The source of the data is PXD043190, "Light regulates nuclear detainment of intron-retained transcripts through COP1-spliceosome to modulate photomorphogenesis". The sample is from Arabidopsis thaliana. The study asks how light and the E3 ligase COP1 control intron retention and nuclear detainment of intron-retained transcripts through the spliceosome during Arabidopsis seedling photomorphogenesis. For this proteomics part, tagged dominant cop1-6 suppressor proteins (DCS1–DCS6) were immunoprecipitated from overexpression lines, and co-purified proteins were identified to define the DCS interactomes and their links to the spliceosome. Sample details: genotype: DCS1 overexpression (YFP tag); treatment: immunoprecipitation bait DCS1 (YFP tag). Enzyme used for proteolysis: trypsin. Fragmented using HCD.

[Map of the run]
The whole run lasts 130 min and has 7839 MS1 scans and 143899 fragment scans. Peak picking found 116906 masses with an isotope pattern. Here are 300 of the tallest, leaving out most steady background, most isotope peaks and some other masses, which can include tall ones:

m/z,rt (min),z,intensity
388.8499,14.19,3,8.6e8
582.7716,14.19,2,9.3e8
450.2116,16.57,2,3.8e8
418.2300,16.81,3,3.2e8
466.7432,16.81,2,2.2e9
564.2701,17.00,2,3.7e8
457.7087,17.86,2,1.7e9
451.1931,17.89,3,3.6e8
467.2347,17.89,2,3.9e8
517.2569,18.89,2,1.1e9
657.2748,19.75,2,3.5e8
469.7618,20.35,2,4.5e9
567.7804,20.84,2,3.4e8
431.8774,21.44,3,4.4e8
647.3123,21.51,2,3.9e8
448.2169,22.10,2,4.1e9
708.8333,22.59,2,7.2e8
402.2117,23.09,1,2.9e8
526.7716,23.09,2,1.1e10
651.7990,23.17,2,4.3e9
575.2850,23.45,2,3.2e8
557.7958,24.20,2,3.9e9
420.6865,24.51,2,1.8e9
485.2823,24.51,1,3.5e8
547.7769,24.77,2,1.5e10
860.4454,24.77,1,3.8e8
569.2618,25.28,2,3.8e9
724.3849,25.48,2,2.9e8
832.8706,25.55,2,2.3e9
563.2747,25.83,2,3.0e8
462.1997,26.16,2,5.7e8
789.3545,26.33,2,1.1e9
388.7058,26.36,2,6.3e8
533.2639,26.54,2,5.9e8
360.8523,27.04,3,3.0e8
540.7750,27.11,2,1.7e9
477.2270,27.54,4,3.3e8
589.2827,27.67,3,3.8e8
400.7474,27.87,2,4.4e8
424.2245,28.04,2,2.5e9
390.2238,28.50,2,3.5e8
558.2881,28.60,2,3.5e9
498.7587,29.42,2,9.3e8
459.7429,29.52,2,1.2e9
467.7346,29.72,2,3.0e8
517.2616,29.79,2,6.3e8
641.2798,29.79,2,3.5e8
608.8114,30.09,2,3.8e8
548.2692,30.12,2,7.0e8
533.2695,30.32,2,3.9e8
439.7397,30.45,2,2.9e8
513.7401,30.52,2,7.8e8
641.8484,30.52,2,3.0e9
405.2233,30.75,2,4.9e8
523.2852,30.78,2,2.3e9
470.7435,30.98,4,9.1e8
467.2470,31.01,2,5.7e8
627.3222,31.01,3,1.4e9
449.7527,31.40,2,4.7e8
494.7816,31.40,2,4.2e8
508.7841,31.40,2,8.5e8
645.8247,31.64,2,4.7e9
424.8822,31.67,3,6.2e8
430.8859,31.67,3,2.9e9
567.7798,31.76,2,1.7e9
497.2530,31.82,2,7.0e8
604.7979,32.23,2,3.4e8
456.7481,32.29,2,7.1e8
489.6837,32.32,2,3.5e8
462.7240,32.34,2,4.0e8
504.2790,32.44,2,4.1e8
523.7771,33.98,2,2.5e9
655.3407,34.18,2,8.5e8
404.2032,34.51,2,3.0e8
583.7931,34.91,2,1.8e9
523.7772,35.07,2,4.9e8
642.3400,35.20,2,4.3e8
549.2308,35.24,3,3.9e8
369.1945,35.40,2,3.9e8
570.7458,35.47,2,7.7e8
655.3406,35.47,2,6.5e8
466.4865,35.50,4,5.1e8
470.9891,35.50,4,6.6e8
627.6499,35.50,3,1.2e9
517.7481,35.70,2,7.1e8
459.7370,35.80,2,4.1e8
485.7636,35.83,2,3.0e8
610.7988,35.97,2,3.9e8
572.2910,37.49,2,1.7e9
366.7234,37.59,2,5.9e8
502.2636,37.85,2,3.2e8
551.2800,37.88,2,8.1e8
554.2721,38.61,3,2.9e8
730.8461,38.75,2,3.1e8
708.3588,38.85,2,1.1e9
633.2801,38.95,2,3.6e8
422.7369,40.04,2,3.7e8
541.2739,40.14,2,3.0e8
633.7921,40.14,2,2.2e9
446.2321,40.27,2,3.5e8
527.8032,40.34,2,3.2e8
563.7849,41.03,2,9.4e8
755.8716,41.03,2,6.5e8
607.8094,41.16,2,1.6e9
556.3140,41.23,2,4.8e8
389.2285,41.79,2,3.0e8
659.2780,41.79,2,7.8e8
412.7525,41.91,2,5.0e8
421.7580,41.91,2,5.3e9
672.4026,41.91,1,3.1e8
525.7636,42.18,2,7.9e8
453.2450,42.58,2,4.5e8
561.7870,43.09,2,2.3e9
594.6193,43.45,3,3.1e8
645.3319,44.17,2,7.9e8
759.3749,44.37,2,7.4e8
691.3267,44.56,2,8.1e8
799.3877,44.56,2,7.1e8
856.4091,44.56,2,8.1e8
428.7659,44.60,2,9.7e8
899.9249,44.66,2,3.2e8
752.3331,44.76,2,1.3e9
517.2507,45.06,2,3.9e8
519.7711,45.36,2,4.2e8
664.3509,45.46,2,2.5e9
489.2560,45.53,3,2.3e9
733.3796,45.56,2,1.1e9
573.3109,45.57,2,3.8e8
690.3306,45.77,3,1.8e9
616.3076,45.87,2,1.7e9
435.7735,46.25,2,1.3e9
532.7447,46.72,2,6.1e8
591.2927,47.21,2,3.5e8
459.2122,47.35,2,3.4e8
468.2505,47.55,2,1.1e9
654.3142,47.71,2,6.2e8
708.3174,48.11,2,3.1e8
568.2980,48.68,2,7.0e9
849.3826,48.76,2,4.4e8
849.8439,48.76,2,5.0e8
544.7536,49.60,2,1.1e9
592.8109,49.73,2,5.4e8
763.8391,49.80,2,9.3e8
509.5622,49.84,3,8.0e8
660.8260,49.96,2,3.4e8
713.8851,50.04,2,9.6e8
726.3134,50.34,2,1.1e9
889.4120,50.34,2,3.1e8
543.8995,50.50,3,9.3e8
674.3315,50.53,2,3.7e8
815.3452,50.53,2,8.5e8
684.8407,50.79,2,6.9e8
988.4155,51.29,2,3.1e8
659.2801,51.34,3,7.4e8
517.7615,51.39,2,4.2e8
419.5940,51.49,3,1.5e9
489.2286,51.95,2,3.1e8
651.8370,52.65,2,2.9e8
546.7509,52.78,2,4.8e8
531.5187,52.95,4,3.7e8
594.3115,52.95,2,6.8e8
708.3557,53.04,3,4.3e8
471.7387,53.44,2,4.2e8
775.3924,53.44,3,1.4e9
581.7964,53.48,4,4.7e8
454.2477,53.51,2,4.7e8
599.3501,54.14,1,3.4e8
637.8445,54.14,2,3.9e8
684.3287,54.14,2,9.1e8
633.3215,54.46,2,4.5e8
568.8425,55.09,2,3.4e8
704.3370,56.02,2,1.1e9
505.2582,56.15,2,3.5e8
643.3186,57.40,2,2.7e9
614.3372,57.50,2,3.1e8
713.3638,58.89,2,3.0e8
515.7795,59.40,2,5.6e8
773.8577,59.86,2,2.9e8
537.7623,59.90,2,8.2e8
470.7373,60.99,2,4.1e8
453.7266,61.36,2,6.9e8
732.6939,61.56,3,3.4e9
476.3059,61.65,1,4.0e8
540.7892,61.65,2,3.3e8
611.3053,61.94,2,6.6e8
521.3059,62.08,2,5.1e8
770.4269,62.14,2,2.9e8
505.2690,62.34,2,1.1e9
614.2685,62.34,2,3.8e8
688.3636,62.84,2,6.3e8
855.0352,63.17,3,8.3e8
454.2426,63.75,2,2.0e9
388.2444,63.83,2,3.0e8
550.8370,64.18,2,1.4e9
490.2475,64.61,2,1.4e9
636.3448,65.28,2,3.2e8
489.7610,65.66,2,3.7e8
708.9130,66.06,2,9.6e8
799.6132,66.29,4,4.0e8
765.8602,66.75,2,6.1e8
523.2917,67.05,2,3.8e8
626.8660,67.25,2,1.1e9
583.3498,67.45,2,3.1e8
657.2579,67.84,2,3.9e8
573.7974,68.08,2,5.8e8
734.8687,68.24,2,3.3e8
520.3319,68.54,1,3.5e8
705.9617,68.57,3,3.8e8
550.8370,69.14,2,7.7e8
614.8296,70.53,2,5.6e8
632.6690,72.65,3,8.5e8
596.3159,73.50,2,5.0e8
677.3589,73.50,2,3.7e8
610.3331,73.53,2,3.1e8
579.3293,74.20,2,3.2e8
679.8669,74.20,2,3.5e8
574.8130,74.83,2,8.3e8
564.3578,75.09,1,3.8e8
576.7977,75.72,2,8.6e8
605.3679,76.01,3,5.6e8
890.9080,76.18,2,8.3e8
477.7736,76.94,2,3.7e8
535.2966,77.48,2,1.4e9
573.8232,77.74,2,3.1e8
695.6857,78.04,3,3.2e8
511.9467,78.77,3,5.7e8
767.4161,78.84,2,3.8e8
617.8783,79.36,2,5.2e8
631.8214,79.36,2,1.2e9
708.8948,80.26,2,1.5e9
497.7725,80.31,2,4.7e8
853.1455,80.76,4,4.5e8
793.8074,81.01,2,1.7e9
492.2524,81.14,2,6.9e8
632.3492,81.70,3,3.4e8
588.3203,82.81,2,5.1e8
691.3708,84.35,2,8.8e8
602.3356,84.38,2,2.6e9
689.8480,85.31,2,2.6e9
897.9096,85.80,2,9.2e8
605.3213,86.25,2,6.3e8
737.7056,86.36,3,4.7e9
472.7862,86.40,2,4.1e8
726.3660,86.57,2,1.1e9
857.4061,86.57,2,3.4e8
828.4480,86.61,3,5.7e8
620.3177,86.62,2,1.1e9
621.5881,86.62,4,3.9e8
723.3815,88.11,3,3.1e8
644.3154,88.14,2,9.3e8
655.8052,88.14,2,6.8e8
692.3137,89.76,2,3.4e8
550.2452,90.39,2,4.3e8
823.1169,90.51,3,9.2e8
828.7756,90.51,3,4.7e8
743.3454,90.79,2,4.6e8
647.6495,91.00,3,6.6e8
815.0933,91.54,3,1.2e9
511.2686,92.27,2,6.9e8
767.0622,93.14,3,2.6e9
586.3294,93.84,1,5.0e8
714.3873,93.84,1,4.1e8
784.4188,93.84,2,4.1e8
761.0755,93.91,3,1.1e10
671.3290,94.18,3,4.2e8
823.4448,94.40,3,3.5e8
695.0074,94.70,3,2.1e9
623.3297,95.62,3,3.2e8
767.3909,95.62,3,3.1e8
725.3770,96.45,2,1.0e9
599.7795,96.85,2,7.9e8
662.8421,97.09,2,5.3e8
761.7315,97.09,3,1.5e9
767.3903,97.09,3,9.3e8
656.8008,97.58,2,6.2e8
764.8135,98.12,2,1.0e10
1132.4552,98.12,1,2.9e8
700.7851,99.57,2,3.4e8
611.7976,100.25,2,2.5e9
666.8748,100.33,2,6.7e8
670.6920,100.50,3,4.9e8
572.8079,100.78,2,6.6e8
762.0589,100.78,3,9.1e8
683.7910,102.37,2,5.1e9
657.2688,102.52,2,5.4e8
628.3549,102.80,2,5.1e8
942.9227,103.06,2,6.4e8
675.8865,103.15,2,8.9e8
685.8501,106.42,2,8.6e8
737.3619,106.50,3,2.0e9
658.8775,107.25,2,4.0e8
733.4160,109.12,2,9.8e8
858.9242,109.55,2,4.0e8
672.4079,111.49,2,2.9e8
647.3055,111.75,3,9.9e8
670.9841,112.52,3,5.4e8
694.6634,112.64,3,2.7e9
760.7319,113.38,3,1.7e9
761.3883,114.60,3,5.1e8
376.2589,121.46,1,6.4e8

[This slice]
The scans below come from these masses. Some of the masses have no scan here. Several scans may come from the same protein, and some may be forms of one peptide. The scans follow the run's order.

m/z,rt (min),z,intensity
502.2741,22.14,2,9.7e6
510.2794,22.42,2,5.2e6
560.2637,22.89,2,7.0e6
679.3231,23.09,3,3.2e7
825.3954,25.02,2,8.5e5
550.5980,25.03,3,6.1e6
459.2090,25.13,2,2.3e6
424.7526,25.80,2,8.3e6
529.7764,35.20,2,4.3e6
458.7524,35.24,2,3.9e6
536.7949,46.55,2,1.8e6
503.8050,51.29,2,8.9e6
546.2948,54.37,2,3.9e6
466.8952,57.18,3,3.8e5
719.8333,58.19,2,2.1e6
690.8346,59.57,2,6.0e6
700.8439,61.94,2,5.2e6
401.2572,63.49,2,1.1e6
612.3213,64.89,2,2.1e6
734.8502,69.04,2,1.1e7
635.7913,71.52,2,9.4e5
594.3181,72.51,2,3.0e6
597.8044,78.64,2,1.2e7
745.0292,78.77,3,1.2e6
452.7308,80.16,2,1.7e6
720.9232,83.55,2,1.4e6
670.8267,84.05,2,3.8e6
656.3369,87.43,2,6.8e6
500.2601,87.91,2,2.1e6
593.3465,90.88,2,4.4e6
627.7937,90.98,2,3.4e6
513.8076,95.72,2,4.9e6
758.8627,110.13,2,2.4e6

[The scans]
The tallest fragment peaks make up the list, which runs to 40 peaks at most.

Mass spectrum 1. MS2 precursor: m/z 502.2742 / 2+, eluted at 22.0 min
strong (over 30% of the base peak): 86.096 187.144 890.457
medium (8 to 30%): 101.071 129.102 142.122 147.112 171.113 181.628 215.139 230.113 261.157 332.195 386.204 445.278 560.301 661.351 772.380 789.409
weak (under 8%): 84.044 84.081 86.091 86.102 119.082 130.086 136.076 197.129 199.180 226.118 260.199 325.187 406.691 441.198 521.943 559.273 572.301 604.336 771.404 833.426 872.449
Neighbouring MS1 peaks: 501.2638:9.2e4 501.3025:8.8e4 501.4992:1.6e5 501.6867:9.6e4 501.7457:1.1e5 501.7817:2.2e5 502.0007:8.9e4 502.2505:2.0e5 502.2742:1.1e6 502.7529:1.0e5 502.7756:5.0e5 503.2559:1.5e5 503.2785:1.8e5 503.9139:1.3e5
Interpreted peaks:
147.112 y1
261.157 y2
332.195 y3
445.278 y4
560.301 y5
661.351 y6
789.409 y7
890.457 y8
215.139 b2
559.273 b5
129.102 y1-18
130.086 y1-17
771.404 y7-18
772.380 y7-17
386.204 y7-18^2
872.449 y8-18
197.129 b2-18
325.187 b3-18
187.144 a2
230.113 int TQ
84.044 Q-17 immonium
84.081 K-17 immonium
86.096 L/I immonium
101.071 Q immonium
Leading candidate: ITQTDLANK, probability 0.99

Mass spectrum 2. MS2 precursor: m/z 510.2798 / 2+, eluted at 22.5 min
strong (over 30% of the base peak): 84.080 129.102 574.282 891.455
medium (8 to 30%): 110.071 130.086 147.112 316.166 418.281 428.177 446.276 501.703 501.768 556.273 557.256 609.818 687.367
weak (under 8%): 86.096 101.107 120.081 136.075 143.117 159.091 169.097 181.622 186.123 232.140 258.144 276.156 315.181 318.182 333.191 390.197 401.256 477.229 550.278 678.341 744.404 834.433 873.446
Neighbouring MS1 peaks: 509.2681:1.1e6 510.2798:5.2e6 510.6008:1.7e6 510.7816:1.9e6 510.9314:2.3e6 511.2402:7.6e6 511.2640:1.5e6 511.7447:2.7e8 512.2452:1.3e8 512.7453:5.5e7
Interpreted peaks:
147.112 y1
276.156 y2
390.197 y3
477.229 y4
574.282 y5
687.367 y6
834.433 y7
891.455 y8
186.123 b2
333.191 b3
446.276 b4
744.404 b7
873.446 b8
129.102 y1-18
130.086 y1-17
258.144 y2-18
556.273 y5-18
557.256 y5-17
169.097 b2-17
315.181 b3-18
316.166 b3-17
101.107 a1
418.281 a4
501.768 p-17^2
318.182 int GFI
428.177 int PSNE
84.080 K-17 immonium
86.096 L/I immonium
120.081 F immonium
Leading candidate: KGFIPSNEK, probability 0.99

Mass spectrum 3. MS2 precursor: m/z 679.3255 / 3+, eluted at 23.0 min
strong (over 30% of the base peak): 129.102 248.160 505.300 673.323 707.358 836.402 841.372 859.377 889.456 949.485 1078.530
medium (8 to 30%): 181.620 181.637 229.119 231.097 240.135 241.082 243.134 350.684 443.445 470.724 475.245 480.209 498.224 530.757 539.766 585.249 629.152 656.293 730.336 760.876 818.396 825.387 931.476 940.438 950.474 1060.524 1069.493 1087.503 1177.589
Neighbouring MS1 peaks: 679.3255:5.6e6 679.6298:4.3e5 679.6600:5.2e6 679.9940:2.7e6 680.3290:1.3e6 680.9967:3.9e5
Interpreted peaks:
248.160 y2
505.300 y4
707.358 y6
836.402 y7
949.485 y8
475.245 y8^2
1078.530 y9
539.766 y9^2
1177.589 y10
760.876 y14^2
825.387 y15^2
889.456 y16^2
859.377 b8
1087.503 b10
129.102 y1-18
818.396 y7-18
931.476 y8-18
1060.524 y9-18
530.757 y9-18^2
241.082 b2-18
498.224 b4-18
585.249 b5-18
656.293 b6-18
841.372 b8-18
940.438 b9-18
470.724 b9-18^2
1069.493 b10-18
231.097 a2
673.323 p-18^3
229.119 int VE
243.134 int EL
Leading candidate: EEKESAGQVELESDKETK, probability 0.99

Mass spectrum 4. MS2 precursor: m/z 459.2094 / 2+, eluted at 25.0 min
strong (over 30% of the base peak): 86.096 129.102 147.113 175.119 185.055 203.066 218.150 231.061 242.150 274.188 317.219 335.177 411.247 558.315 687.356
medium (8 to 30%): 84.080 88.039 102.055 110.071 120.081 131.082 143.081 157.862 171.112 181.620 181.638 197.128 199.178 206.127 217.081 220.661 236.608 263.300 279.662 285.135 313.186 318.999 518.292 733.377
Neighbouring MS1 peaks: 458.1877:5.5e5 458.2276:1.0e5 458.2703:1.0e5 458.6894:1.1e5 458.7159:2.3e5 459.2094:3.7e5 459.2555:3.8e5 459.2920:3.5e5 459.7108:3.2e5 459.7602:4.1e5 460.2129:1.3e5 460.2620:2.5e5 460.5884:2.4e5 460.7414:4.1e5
Interpreted peaks:
175.119 y1
274.188 y2
411.247 y3
558.315 y4
279.662 y4^2
687.356 y5
231.061 b2
335.177 y5-18^2
88.039 a1
203.066 a2
102.055 E immonium
110.071 H immonium
120.081 F immonium
Leading candidate: DDEFHVR, probability 0.98

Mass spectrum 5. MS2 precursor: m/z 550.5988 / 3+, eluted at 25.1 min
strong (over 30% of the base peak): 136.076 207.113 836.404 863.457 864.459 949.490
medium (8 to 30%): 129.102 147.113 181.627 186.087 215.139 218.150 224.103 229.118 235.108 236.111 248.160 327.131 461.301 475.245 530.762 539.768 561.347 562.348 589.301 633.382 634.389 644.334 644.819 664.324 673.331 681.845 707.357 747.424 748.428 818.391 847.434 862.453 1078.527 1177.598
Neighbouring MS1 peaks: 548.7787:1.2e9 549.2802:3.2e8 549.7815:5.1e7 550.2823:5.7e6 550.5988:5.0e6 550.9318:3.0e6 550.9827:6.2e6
Relative to scan 3, this peptide measures about 386.18 Da lighter. Shared peaks include scan 3's y2, y6, y7, y8, y8^2, y9, y9^2 and y10.
Interpreted peaks:
147.113 y1
248.160 y2
707.357 y6
836.404 y7
949.490 y8
475.245 y8^2
1078.527 y9
539.768 y9^2
1177.598 y10
589.301 y10^2
681.845 y12^2
129.102 y1-18
818.391 y7-18
530.762 y9-18^2
644.334 y11-18^2
644.819 y11-17^2
673.331 y12-17^2
327.131 b4-18
Leading candidate: ESAGQVELESDKETK, probability 0.99

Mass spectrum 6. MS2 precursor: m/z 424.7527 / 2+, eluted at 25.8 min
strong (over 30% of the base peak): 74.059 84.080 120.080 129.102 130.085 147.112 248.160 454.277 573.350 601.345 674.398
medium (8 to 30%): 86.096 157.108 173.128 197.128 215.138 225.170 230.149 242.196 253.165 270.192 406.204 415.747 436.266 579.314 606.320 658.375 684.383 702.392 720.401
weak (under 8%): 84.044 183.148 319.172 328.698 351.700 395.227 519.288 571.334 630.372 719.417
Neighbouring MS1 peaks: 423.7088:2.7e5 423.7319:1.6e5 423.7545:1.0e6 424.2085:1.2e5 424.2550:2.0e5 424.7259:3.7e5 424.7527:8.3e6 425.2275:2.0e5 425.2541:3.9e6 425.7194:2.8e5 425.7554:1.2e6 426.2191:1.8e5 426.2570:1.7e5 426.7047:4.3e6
Interpreted peaks:
147.112 y1
248.160 y2
395.227 y3
579.314 y5
270.192 b2
454.277 b4
601.345 b5
702.392 b6
351.700 b6^2
129.102 y1-18
130.085 y1-17
230.149 y2-18
253.165 b2-17
436.266 b4-18
684.383 b6-18
242.196 a2
573.350 a5
674.398 a6
415.747 p-18^2
74.059 T immonium
84.080 K-17 immonium
86.096 L/I immonium
120.080 F immonium
Leading candidate: RIPSFTK, probability 0.98

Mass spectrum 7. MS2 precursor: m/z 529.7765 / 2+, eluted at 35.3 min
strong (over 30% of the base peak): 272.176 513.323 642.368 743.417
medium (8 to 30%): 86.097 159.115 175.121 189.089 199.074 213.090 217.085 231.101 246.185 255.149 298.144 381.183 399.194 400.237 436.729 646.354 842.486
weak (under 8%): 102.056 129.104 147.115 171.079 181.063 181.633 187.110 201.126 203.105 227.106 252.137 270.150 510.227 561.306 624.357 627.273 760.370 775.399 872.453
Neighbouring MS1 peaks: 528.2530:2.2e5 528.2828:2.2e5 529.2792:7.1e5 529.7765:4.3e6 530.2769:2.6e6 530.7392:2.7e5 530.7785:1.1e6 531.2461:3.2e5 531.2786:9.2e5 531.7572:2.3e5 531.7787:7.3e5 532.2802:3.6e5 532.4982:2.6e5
Interpreted peaks:
175.121 y1
272.176 y2
400.237 y3
513.323 y4
642.368 y5
743.417 y6
842.486 y7
217.085 b2
255.149 y2-17
624.357 y5-18
199.074 b2-18
298.144 b3-18
399.194 b4-18
102.056 a1
189.089 a2
159.115 int SV-28
187.110 int SV
201.126 int VT
203.105 int TE-28
213.090 int TE-18
231.101 int TE
86.097 L/I immonium
Leading candidate: ESVTELQPR, probability 0.99

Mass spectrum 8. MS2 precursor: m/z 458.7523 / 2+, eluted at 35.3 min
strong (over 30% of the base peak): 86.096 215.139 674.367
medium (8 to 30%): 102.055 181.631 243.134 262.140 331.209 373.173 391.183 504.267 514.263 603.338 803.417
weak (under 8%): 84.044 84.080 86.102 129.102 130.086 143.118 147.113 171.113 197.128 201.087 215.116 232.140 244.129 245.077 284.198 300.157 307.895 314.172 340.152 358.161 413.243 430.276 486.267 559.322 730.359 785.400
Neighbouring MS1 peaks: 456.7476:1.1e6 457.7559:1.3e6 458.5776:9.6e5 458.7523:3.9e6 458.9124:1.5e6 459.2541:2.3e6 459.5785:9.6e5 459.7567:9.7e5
Interpreted peaks:
147.113 y1
262.140 y2
391.183 y3
504.267 y4
603.338 y5
674.367 y6
803.417 y7
243.134 b2
314.172 b3
413.243 b4
129.102 y1-18
130.086 y1-17
244.129 y2-18
373.173 y3-18
785.400 y7-18
215.139 a2
143.118 int AV-28
171.113 int AV
201.087 int EA
245.077 int ED
284.198 int AVL
300.157 int EAV
340.152 int LED-18
358.161 int LED
84.044 E-18 immonium
84.080 K-17 immonium
86.096 L/I immonium
102.055 E immonium
Leading candidate: IEAVLEDK, probability 0.99

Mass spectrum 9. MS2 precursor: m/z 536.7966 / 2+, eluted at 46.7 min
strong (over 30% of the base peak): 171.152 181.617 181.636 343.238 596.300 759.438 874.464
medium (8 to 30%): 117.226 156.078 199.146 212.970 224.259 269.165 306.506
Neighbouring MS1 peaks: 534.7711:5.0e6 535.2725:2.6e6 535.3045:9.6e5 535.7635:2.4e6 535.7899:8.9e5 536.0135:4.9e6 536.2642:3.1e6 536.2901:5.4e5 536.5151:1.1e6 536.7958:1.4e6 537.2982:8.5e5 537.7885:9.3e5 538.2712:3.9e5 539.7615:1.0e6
Interpreted peaks:
343.238 y3
759.438 y7
874.464 y8
199.146 b2
171.152 a2
Leading candidate: VVDTDLSPVK, probability 0.90

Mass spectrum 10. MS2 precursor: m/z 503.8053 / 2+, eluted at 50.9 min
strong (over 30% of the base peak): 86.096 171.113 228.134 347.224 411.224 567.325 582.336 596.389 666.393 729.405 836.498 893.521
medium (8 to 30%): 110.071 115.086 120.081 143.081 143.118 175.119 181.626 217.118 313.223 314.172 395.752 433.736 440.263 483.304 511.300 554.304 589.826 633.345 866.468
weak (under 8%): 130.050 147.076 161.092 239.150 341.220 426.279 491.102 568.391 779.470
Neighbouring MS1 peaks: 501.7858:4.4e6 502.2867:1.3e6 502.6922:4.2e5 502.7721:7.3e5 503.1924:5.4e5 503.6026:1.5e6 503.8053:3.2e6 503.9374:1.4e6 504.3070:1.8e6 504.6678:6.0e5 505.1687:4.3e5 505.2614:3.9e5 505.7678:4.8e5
Interpreted peaks: -
Leading candidate: unknown

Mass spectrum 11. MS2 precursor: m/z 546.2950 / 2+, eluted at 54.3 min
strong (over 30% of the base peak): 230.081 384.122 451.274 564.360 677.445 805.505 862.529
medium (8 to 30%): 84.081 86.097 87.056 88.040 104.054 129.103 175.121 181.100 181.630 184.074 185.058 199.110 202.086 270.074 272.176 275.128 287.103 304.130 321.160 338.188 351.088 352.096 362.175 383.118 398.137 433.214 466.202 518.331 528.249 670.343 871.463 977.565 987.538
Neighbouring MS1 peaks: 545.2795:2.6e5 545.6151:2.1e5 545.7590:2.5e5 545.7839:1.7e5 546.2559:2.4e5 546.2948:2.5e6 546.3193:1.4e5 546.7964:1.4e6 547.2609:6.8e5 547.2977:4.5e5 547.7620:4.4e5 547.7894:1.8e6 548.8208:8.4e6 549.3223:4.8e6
Interpreted peaks:
175.121 y1
338.188 y2
451.274 y3
564.360 y4
677.445 y5
805.505 y6
862.529 y7
977.565 y8
230.081 b2
287.103 b3
528.249 b5
321.160 y2-17
270.074 b3-17
398.137 b4-17
87.056 a1
202.086 a2
86.097 L/I immonium
88.040 D immonium
Leading candidate: NDGQLIIYR, probability 0.99

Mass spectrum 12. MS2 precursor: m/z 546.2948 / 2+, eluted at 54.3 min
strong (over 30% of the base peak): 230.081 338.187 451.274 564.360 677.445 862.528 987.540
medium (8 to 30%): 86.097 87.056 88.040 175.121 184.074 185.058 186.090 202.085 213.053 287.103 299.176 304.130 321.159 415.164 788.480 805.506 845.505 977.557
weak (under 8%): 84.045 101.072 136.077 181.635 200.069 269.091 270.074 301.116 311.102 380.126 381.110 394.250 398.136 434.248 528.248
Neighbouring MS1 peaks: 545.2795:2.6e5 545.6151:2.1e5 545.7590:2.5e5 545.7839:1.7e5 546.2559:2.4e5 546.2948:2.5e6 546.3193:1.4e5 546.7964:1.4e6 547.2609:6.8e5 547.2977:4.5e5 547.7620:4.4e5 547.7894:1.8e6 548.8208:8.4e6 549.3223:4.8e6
The same precursor as scan 11 and at about the same time. Recurring here: scan 11's y1, y2, y3, y4, y5, y6, y7 and y8.
Interpreted peaks:
175.121 y1
338.187 y2
451.274 y3
564.360 y4
677.445 y5
805.506 y6
862.528 y7
977.557 y8
230.081 b2
287.103 b3
415.164 b4
528.248 b5
321.159 y2-17
434.248 y3-17
788.480 y6-17
845.505 y7-17
213.053 b2-17
269.091 b3-18
270.074 b3-17
398.136 b4-17
87.056 a1
202.085 a2
186.090 int GQ
299.176 int GQL
84.045 Q-17 immonium
86.097 L/I immonium
88.040 D immonium
101.072 Q immonium
136.077 Y immonium
Leading candidate: NDGQLIIYR, probability 0.99

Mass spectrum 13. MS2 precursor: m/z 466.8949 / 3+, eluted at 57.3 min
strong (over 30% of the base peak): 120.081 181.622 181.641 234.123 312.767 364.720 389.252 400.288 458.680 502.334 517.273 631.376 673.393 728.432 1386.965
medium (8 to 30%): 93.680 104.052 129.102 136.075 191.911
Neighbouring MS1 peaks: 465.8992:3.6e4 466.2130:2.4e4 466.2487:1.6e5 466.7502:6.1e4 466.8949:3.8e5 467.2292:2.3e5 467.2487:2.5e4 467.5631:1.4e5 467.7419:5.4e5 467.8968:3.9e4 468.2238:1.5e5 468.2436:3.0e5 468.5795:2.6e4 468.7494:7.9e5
Interpreted peaks:
389.252 y3
502.334 y4
631.376 y5
728.432 y6
364.720 y6^2
129.102 y1-18
234.123 a2
104.052 M immonium
120.081 F immonium
Leading candidate: NFM(+15.99)DFPEINKK, probability 0.90

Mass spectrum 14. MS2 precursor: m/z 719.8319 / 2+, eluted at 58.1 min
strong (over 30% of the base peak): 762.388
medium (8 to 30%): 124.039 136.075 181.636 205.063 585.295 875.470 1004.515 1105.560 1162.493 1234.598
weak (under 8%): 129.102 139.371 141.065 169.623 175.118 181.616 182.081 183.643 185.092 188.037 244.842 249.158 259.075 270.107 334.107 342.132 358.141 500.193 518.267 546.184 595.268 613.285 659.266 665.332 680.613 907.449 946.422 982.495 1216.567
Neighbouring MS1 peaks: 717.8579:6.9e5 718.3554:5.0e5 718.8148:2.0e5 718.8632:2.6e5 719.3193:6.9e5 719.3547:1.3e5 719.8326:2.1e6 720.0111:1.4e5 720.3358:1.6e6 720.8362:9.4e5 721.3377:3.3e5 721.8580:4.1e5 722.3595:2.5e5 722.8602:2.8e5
Interpreted peaks:
175.118 y1
518.267 y5
665.332 y6
762.388 y7
875.470 y8
1004.515 y9
1105.560 y10
1234.598 y11
205.063 b2
334.107 b3
141.065 b2-64
270.107 b3-64
500.193 b5-64
546.184 b5-18
613.285 b6-64
659.266 b6-18
Leading candidate: GM(+15.99)ETELPFGSAQR, probability 0.99

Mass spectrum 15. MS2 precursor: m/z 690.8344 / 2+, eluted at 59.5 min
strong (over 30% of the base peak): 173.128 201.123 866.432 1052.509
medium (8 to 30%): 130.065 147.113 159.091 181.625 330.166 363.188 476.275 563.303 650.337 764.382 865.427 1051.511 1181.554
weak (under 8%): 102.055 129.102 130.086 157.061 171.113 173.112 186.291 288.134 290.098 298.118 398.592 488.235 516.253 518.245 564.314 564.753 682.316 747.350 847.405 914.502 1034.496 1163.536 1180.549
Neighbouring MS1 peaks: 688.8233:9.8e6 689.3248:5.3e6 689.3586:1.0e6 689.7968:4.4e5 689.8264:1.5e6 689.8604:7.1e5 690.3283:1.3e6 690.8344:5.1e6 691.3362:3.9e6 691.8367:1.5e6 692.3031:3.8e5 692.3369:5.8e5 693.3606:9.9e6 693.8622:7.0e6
Interpreted peaks:
147.113 y1
363.188 y3
476.275 y4
563.303 y5
650.337 y6
764.382 y7
865.427 y8
1051.511 y9
1180.549 y10
201.123 b2
330.166 b3
516.253 b4
129.102 y1-18
130.086 y1-17
747.350 y7-17
1163.536 y10-17
173.128 a2
682.316 p-17^2
288.134 int WT
102.055 E immonium
159.091 W immonium
Leading candidate: SLEWTNSSLSEK, probability 0.99

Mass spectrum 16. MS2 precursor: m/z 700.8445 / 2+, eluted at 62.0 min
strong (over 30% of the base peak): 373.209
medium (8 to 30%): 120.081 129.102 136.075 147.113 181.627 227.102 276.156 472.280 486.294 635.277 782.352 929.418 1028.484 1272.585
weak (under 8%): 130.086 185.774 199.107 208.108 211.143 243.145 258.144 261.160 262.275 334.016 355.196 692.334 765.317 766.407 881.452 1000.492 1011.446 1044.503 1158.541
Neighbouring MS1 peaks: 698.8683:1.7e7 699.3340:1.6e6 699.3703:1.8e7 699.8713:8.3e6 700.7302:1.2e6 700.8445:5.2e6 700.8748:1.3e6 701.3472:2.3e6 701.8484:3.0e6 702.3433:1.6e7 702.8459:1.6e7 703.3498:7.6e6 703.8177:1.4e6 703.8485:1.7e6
Interpreted peaks:
147.113 y1
276.156 y2
373.209 y3
472.280 y4
766.407 y6
881.452 y7
1044.503 y8
1158.541 y9
1272.585 y10
243.145 b2
635.277 b5
782.352 b6
929.418 b7
1028.484 b8
129.102 y1-18
130.086 y1-17
258.144 y2-18
355.196 y3-18
765.317 b6-17
1011.446 b8-17
1000.492 a8
692.334 p-17^2
199.107 int PE-28
227.102 int PE
120.081 F immonium
136.075 Y immonium
Leading candidate: KNNYDFFVPEK, probability 0.99

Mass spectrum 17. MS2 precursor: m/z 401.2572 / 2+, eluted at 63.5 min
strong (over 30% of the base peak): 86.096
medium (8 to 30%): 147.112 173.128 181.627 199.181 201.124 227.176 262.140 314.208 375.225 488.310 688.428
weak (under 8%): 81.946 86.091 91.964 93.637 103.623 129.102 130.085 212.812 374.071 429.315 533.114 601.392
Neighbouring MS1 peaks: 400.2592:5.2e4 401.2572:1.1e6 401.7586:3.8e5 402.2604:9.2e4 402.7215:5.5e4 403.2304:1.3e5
Interpreted peaks:
147.112 y1
262.140 y2
375.225 y3
488.310 y4
601.392 y5
688.428 y6
201.124 b2
314.208 b3
129.102 y1-18
130.085 y1-17
173.128 a2
199.181 int LL-28
227.176 int LL
86.096 L/I immonium
Leading candidate: ISLLIDK, probability 0.98

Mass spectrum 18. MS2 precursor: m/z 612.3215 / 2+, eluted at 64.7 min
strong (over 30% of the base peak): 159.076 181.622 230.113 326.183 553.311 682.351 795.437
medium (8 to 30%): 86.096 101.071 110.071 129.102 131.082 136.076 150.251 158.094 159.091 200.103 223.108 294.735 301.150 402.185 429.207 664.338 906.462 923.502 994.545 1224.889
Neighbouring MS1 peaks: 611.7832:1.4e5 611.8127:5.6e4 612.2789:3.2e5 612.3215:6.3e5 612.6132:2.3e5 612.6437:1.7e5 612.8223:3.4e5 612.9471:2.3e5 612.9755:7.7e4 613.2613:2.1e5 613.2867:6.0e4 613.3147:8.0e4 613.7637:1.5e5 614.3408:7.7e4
Interpreted peaks:
326.183 y3
553.311 y6
682.351 y7
795.437 y8
923.502 y9
994.545 y10
159.076 b2
230.113 b3
301.150 b4
429.207 b5
664.338 y7-18
906.462 y9-17
131.082 a2
200.103 int AQ
86.096 L/I immonium
101.071 Q immonium
110.071 H immonium
Leading candidate: TGAAQIEGGIHGL, probability 0.99

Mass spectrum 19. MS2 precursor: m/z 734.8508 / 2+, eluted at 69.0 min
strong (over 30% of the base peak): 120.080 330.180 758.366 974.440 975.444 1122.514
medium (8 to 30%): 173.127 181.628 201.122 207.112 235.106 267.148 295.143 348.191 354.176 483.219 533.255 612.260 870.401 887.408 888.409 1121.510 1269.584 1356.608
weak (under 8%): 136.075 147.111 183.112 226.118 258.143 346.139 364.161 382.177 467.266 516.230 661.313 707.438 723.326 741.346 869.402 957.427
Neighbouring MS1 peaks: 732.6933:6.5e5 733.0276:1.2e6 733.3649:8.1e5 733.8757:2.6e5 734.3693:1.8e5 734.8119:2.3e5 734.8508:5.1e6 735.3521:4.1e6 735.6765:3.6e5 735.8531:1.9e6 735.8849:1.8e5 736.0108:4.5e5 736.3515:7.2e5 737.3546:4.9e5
Interpreted peaks:
147.111 y1
533.255 y4
661.313 y5
758.366 y6
887.408 y7
974.440 y8
1121.510 y9
201.122 b2
348.191 b3
258.143 y2-18
516.230 y4-17
741.346 y6-17
869.402 y7-18
183.112 b2-18
330.180 b3-18
173.127 a2
207.112 int SF-28
226.118 int PQ
235.106 int SF
267.148 int FF-28
295.143 int FF
354.176 int PQQ
382.177 int SFF
483.219 int EPQQ
612.260 int PQQEE
120.080 F immonium
Leading candidate: LSFFSEPQQEEK, probability 0.99

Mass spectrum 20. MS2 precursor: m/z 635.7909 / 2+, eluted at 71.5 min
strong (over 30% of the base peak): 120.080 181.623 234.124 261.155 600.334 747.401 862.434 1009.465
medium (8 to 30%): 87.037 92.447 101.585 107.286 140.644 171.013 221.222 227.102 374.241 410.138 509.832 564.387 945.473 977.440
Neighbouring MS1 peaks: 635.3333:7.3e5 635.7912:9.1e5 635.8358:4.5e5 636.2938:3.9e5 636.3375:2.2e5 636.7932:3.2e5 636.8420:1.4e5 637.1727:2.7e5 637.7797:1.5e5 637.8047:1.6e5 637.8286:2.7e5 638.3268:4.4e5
Against scan 13, the neutral mass is about 128.10 Da lighter. Moved by the same mass: scan 13's y3 to 261.155 (y2 here), y4 to 374.241 (y3 here), y6 to 600.334 (y5 here).
Interpreted peaks:
261.155 y2
374.241 y3
600.334 y5
747.401 y6
862.434 y7
1009.465 y8
945.473 y8-64
234.124 a2
227.102 int PE
410.138 int FM(+15.99)D
120.080 F immonium
Leading candidate: NFM(+15.99)DFPEINK, probability 0.99

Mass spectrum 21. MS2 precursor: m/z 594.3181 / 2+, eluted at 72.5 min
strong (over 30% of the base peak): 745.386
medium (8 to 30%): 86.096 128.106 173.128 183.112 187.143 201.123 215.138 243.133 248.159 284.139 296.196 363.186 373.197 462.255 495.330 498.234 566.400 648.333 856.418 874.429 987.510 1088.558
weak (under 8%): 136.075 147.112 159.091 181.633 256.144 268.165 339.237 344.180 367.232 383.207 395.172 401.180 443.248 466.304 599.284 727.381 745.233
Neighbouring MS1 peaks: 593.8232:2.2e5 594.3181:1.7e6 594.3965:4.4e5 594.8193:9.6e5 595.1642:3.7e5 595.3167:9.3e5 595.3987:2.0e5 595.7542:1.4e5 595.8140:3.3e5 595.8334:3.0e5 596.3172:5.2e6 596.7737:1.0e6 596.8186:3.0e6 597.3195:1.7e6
Interpreted peaks:
147.112 y1
248.159 y2
363.186 y3
462.255 y4
648.333 y5
745.386 y6
373.197 y6^2
874.429 y7
987.510 y8
1088.558 y9
201.123 b2
443.248 b4
727.381 y6-18
856.418 y7-18
183.112 b2-18
296.196 b3-18
173.128 a2
187.143 int TI-28
215.138 int TI
243.133 int IE
256.144 int PW-28
284.139 int PW
344.180 int TIE
383.207 int PWV
401.180 int WVD
498.234 int PWVD
599.284 int PWVDT
86.096 L/I immonium
159.091 W immonium
Leading candidate: VTIEPWVDTK, probability 0.99

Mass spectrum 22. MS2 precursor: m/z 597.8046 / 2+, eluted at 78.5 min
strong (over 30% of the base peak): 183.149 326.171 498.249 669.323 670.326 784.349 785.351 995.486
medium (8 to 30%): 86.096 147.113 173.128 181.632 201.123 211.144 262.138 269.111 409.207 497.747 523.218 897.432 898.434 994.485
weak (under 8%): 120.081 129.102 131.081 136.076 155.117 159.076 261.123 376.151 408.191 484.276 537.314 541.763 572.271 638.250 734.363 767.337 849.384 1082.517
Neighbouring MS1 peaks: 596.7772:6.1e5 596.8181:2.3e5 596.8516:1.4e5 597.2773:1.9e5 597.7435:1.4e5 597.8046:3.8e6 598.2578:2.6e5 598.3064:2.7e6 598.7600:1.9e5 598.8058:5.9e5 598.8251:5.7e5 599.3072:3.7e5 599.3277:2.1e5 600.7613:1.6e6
Interpreted peaks:
147.113 y1
262.138 y2
409.207 y3
572.271 y4
669.323 y5
784.349 y6
897.432 y7
994.485 y8
497.747 y8^2
201.123 b2
129.102 y1-18
173.128 a2
326.171 int PID
376.151 int DPY
408.191 int PYF
523.218 int DPYF
86.096 L/I immonium
120.081 F immonium
136.076 Y immonium
Leading candidate: LSPIDPYFDK, probability 0.99

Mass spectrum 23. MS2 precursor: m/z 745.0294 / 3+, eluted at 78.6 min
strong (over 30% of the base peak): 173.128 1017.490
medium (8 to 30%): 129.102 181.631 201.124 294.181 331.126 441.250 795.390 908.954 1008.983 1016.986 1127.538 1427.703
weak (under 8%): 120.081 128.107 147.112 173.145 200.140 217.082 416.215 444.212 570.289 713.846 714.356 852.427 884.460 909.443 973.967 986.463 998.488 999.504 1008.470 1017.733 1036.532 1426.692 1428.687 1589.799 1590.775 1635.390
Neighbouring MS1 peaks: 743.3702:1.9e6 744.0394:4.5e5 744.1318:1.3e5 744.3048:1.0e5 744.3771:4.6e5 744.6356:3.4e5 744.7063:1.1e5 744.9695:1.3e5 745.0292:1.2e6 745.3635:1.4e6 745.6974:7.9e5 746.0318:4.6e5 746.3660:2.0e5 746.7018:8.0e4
Interpreted peaks:
147.112 y1
294.181 y2
441.250 y3
570.289 y4
884.460 y7
998.488 y8
1127.538 y9
1426.692 y12
713.846 y12^2
795.390 y13^2
908.954 y15^2
1016.986 y17^2
201.124 b2
129.102 y1-18
1008.470 y17-17^2
173.128 a2
217.082 int SE
331.126 int SEN
444.212 int SENL
120.081 F immonium
1017.490 y17^2 iso1
1427.703 y12 iso1
Leading candidate: TVSENLYGNKENSNLEFFK, probability 0.99

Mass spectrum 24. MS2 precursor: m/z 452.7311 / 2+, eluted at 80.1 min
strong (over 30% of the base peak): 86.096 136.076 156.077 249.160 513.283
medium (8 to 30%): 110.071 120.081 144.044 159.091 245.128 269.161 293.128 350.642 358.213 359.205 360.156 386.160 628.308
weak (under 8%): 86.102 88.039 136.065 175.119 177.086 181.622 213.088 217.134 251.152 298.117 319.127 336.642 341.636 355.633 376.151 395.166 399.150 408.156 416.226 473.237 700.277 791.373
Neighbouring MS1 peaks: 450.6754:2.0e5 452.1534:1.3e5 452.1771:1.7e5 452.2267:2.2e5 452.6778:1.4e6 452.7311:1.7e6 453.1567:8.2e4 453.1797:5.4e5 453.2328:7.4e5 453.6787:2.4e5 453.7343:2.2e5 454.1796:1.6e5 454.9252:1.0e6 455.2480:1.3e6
Interpreted peaks:
156.077 y1
269.161 y2
416.226 y3
513.283 y4
628.308 y5
791.373 y6
251.152 y2-18
249.160 a2
213.088 int DP
217.134 int PF-28
245.128 int PF
358.213 int PFL
360.156 int DPF
376.151 int YDP
473.237 int DPFL
86.096 L/I immonium
88.039 D immonium
110.071 H immonium
120.081 F immonium
136.076 Y immonium
Leading candidate: IYDPFLH, probability 0.99

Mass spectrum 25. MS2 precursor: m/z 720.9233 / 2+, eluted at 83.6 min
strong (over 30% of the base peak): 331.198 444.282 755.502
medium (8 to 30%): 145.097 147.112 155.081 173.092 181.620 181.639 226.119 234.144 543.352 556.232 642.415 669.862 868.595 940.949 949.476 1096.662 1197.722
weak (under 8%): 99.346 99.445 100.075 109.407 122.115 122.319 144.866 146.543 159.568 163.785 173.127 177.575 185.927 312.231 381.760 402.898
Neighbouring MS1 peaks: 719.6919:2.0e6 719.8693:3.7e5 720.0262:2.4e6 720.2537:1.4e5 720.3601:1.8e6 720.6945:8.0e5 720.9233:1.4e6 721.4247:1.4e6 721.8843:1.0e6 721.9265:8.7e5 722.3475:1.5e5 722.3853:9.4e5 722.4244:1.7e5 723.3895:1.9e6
Interpreted peaks:
147.112 y1
234.144 y2
331.198 y3
444.282 y4
543.352 y5
642.415 y6
755.502 y7
868.595 y8
1096.662 y10
1197.722 y11
173.092 b2
155.081 b2-18
226.119 b3-18
556.232 b6-17
145.097 a2
312.231 int LVV
Leading candidate: ATATNNILVVLPSK, probability 0.99

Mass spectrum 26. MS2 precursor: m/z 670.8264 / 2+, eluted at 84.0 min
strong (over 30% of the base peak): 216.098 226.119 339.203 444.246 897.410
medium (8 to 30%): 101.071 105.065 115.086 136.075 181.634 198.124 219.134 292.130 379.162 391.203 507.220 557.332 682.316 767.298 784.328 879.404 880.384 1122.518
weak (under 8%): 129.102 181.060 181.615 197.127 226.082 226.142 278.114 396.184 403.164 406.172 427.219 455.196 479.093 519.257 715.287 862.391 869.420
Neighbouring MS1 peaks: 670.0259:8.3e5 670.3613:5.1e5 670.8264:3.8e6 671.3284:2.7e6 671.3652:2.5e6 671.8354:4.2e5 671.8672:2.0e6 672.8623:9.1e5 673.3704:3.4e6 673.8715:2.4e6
Interpreted peaks:
219.134 y2
444.246 y4
557.332 y5
216.098 b2
379.162 b3
507.220 b4
784.328 b6
897.410 b7
1122.518 b9
427.219 y4-17
767.298 b6-17
879.404 b7-18
880.384 b7-17
869.420 a7
198.124 int PQ-28
226.119 int PQ
278.114 int YN
292.130 int QY
339.203 int LPQ
406.172 int QYN
455.196 int YQY
519.257 int QYNL
101.071 Q immonium
136.075 Y immonium
Leading candidate: SQYQYNLPQIS, probability 0.99

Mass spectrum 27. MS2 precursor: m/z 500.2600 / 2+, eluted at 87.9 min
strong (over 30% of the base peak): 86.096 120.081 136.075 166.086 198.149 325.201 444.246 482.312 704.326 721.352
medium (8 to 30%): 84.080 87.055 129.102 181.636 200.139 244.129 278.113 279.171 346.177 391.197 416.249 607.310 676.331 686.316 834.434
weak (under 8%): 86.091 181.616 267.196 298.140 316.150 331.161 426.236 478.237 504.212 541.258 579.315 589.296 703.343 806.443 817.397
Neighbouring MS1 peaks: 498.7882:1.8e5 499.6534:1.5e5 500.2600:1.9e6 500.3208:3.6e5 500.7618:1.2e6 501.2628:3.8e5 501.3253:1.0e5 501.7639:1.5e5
Interpreted peaks:
166.086 y1
279.171 y2
244.129 b2
331.161 b3
444.246 b4
607.310 b5
721.352 b6
834.434 b7
426.236 b4-18
589.296 b5-18
703.343 b6-18
704.326 b6-17
416.249 a4
579.315 a5
806.443 a7
278.113 int YN
298.140 int DSI-18
316.150 int DSI
391.197 int IYN
84.080 K-17 immonium
86.096 L/I immonium
87.055 N immonium
120.081 F immonium
136.075 Y immonium
Leading candidate: KDSIYNLF, probability 0.99

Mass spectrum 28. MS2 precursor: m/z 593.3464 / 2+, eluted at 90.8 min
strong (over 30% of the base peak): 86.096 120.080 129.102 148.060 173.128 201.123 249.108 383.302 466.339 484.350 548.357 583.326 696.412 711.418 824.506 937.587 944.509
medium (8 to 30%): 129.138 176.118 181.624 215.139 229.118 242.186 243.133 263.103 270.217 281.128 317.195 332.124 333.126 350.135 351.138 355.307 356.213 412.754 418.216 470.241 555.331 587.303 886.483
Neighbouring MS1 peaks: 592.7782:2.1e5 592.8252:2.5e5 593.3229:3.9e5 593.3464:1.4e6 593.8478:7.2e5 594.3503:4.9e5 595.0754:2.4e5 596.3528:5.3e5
Interpreted peaks:
148.060 y1
249.108 y2
944.509 y8
242.186 b2
711.418 b6
356.213 b6^2
824.506 b7
412.754 b7^2
937.587 b8
470.241 int PPFQ
583.326 int PPFQI
696.412 int PPFQII
86.096 L/I immonium
120.080 F immonium
Leading candidate: KLPPFQIITE, probability 0.99

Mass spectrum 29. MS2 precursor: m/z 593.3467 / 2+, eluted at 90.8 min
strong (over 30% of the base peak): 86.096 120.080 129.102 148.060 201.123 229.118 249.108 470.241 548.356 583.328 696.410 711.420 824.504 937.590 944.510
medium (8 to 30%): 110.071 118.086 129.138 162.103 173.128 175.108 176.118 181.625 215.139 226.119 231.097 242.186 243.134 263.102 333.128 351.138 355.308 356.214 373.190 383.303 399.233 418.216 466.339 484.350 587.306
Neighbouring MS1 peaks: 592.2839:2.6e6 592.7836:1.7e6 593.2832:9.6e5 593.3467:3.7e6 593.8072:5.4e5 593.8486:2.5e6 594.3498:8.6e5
Same precursor as scan 28 and at about the same time. Recurring here: that scan's b2, b6, b6^2, b7, b8, y1, y2 and y8.
Interpreted peaks:
148.060 y1
249.108 y2
944.510 y8
242.186 b2
711.420 b6
356.214 b6^2
824.504 b7
937.590 b8
231.097 y2-18
373.190 int PFQ
470.241 int PPFQ
583.328 int PPFQI
696.410 int PPFQII
86.096 L/I immonium
120.080 F immonium
Leading candidate: KLPPFQIITE, probability 0.99

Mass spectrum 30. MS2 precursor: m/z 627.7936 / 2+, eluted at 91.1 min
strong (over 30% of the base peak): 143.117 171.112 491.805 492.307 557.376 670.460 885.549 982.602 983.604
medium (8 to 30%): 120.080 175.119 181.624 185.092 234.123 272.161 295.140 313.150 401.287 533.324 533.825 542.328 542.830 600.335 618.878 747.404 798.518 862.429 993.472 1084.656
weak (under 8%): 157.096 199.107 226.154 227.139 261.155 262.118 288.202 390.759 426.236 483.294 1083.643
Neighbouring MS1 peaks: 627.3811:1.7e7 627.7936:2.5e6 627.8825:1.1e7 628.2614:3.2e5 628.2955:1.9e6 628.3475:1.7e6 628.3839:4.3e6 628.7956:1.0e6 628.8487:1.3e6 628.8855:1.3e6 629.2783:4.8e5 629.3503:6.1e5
Compared with scan 20, this peptide measures about 15.99 Da lighter. The peaks in common include that scan's y2, y5, y6 and y7. Shifted by that mass: that scan's y8 to 993.472.
Interpreted peaks:
261.155 y2
600.335 y5
747.404 y6
862.429 y7
993.472 y8
262.118 b2
234.123 a2
120.080 F immonium
Leading candidate: NFMDFPEINK, probability 0.90

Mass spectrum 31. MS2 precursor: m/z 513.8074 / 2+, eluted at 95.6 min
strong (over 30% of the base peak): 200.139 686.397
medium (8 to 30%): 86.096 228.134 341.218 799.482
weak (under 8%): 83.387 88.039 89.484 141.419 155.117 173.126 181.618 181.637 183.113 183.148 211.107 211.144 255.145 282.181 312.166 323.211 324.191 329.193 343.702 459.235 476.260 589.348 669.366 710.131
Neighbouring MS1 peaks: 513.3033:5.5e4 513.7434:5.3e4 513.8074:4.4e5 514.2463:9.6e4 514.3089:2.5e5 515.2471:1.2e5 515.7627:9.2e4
Interpreted peaks:
329.193 y3
476.260 y4
589.348 y5
686.397 y6
343.702 y6^2
799.482 y7
228.134 b2
341.218 b3
255.145 y2-17
312.166 y3-17
459.235 y4-17
669.366 y6-17
211.107 b2-17
323.211 b3-18
324.191 b3-17
200.139 a2
183.148 int IP-28
211.144 int IP
86.096 L/I immonium
Leading candidate: NLIPLFGPR, probability 0.99

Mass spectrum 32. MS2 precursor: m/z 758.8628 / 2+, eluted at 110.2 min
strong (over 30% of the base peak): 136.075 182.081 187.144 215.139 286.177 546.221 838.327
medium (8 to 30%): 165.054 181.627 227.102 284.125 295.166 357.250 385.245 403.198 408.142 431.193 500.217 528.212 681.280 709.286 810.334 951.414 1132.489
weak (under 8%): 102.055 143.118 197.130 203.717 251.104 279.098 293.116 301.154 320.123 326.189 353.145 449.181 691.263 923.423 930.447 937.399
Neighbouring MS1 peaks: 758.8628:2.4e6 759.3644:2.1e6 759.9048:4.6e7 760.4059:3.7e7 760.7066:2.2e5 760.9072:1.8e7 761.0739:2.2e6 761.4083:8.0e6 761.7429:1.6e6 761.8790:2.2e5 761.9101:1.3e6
Interpreted peaks:
182.081 y1
295.166 y2
1132.489 y9
215.139 b2
286.177 b3
385.245 b4
197.130 b2-18
187.144 a2
357.250 a4
227.102 int PE
251.104 int DY-28
279.098 int DY
284.125 int PEG
293.116 int YE
320.123 int GFD
408.142 int DYE
431.193 int PEGF
546.221 int PEGFD
709.286 int PEGFDY
102.055 E immonium
136.075 Y immonium
Leading candidate: TIAVPEGFDYELY, probability 0.99

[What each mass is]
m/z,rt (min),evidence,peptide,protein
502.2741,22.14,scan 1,ITQTDLANK,TIC214
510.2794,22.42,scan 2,KGFIPSNEK,TIC214
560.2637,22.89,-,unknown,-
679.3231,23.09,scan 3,EEKESAGQVELESDKETK,TIC214
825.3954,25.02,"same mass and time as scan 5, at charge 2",ESAGQVELESDKETK,TIC214
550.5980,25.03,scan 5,ESAGQVELESDKETK,TIC214
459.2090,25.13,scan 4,DDEFHVR,TIC214
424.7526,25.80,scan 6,RIPSFTK,TIC214 (or a close relative)
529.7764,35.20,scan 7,ESVTELQPR,Uncharacterized protein (A0A654FLB8)
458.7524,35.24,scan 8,IEAVLEDK,At1g16350
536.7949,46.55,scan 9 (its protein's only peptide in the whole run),VVDTDLSPVK,CXE8 (rests on one peptide)
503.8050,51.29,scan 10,unknown,-
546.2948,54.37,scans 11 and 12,NDGQLIIYR,TIC214
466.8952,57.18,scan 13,NFM(+15.99)DFPEINKK,TIC214
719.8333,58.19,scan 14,GM(+15.99)ETELPFGSAQR,TIC214
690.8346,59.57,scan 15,SLEWTNSSLSEK,TIC214
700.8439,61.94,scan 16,KNNYDFFVPEK,TIC214
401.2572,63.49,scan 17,ISLLIDK,Amine oxidase domain-containing protein (A0A654FBA2)
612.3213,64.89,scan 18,TGAAQIEGGIHGL,At1g16350
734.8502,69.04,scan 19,LSFFSEPQQEEK,TIC214
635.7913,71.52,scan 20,NFM(+15.99)DFPEINK,TIC214
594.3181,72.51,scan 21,VTIEPWVDTK,TIC214
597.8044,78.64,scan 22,LSPIDPYFDK,RGP1
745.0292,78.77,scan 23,TVSENLYGNKENSNLEFFK,TIC214
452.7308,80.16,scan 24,IYDPFLH,TIC214
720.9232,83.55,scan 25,ATATNNILVVLPSK,Uncharacterized protein (A0A654FLB8)
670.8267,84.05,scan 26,SQYQYNLPQIS,TIC214
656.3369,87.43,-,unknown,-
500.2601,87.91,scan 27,KDSIYNLF,TIC214
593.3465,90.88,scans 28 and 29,KLPPFQIITE,TIC214
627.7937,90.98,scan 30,NFMDFPEINK,TIC214
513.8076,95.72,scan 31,NLIPLFGPR,TIC214
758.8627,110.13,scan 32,TIAVPEGFDYELY,RGP1

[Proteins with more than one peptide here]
- Scans 1, 2, 3, 4, 5, 6, 11, 12, 13, 14, 15, 16, 19, 20, 21, 23, 24, 26, 27, 28, 29, 30 and 31: 20 peptides of Protein TIC 214 (TIC214, P56785). These scans cover residues 305-311, 318-336, 415-421, 484-490, 499-508, 553-564, 593-603, 890-902, 964-972, 1000-1011, 1223-1233, 1291-1298, 1357-1366, 1385-1393, 1461-1469, 1480-1497, 1621-1629 and 1674-1684 of its 1786 residues. 1 of the peptides could also come from a close relative.
- Scans 7 and 25: 2 peptides of Uncharacterized protein (AN1_LOCUS17087, A0A654FLB8). These scans cover residues 189-211 of its 335 residues.
- Scans 8 and 18: 2 peptides of Inosine-5'-monophosphate dehydrogenase 2 (At1g16350, Q9SA34). These scans cover residues 185-192 and 482-494 of its 502 residues.
- Scans 22 and 32: 2 peptides of UDP-arabinopyranose mutase 1 (RGP1, Q9SRT9). These scans cover residues 58-70 and 327-336 of its 357 residues.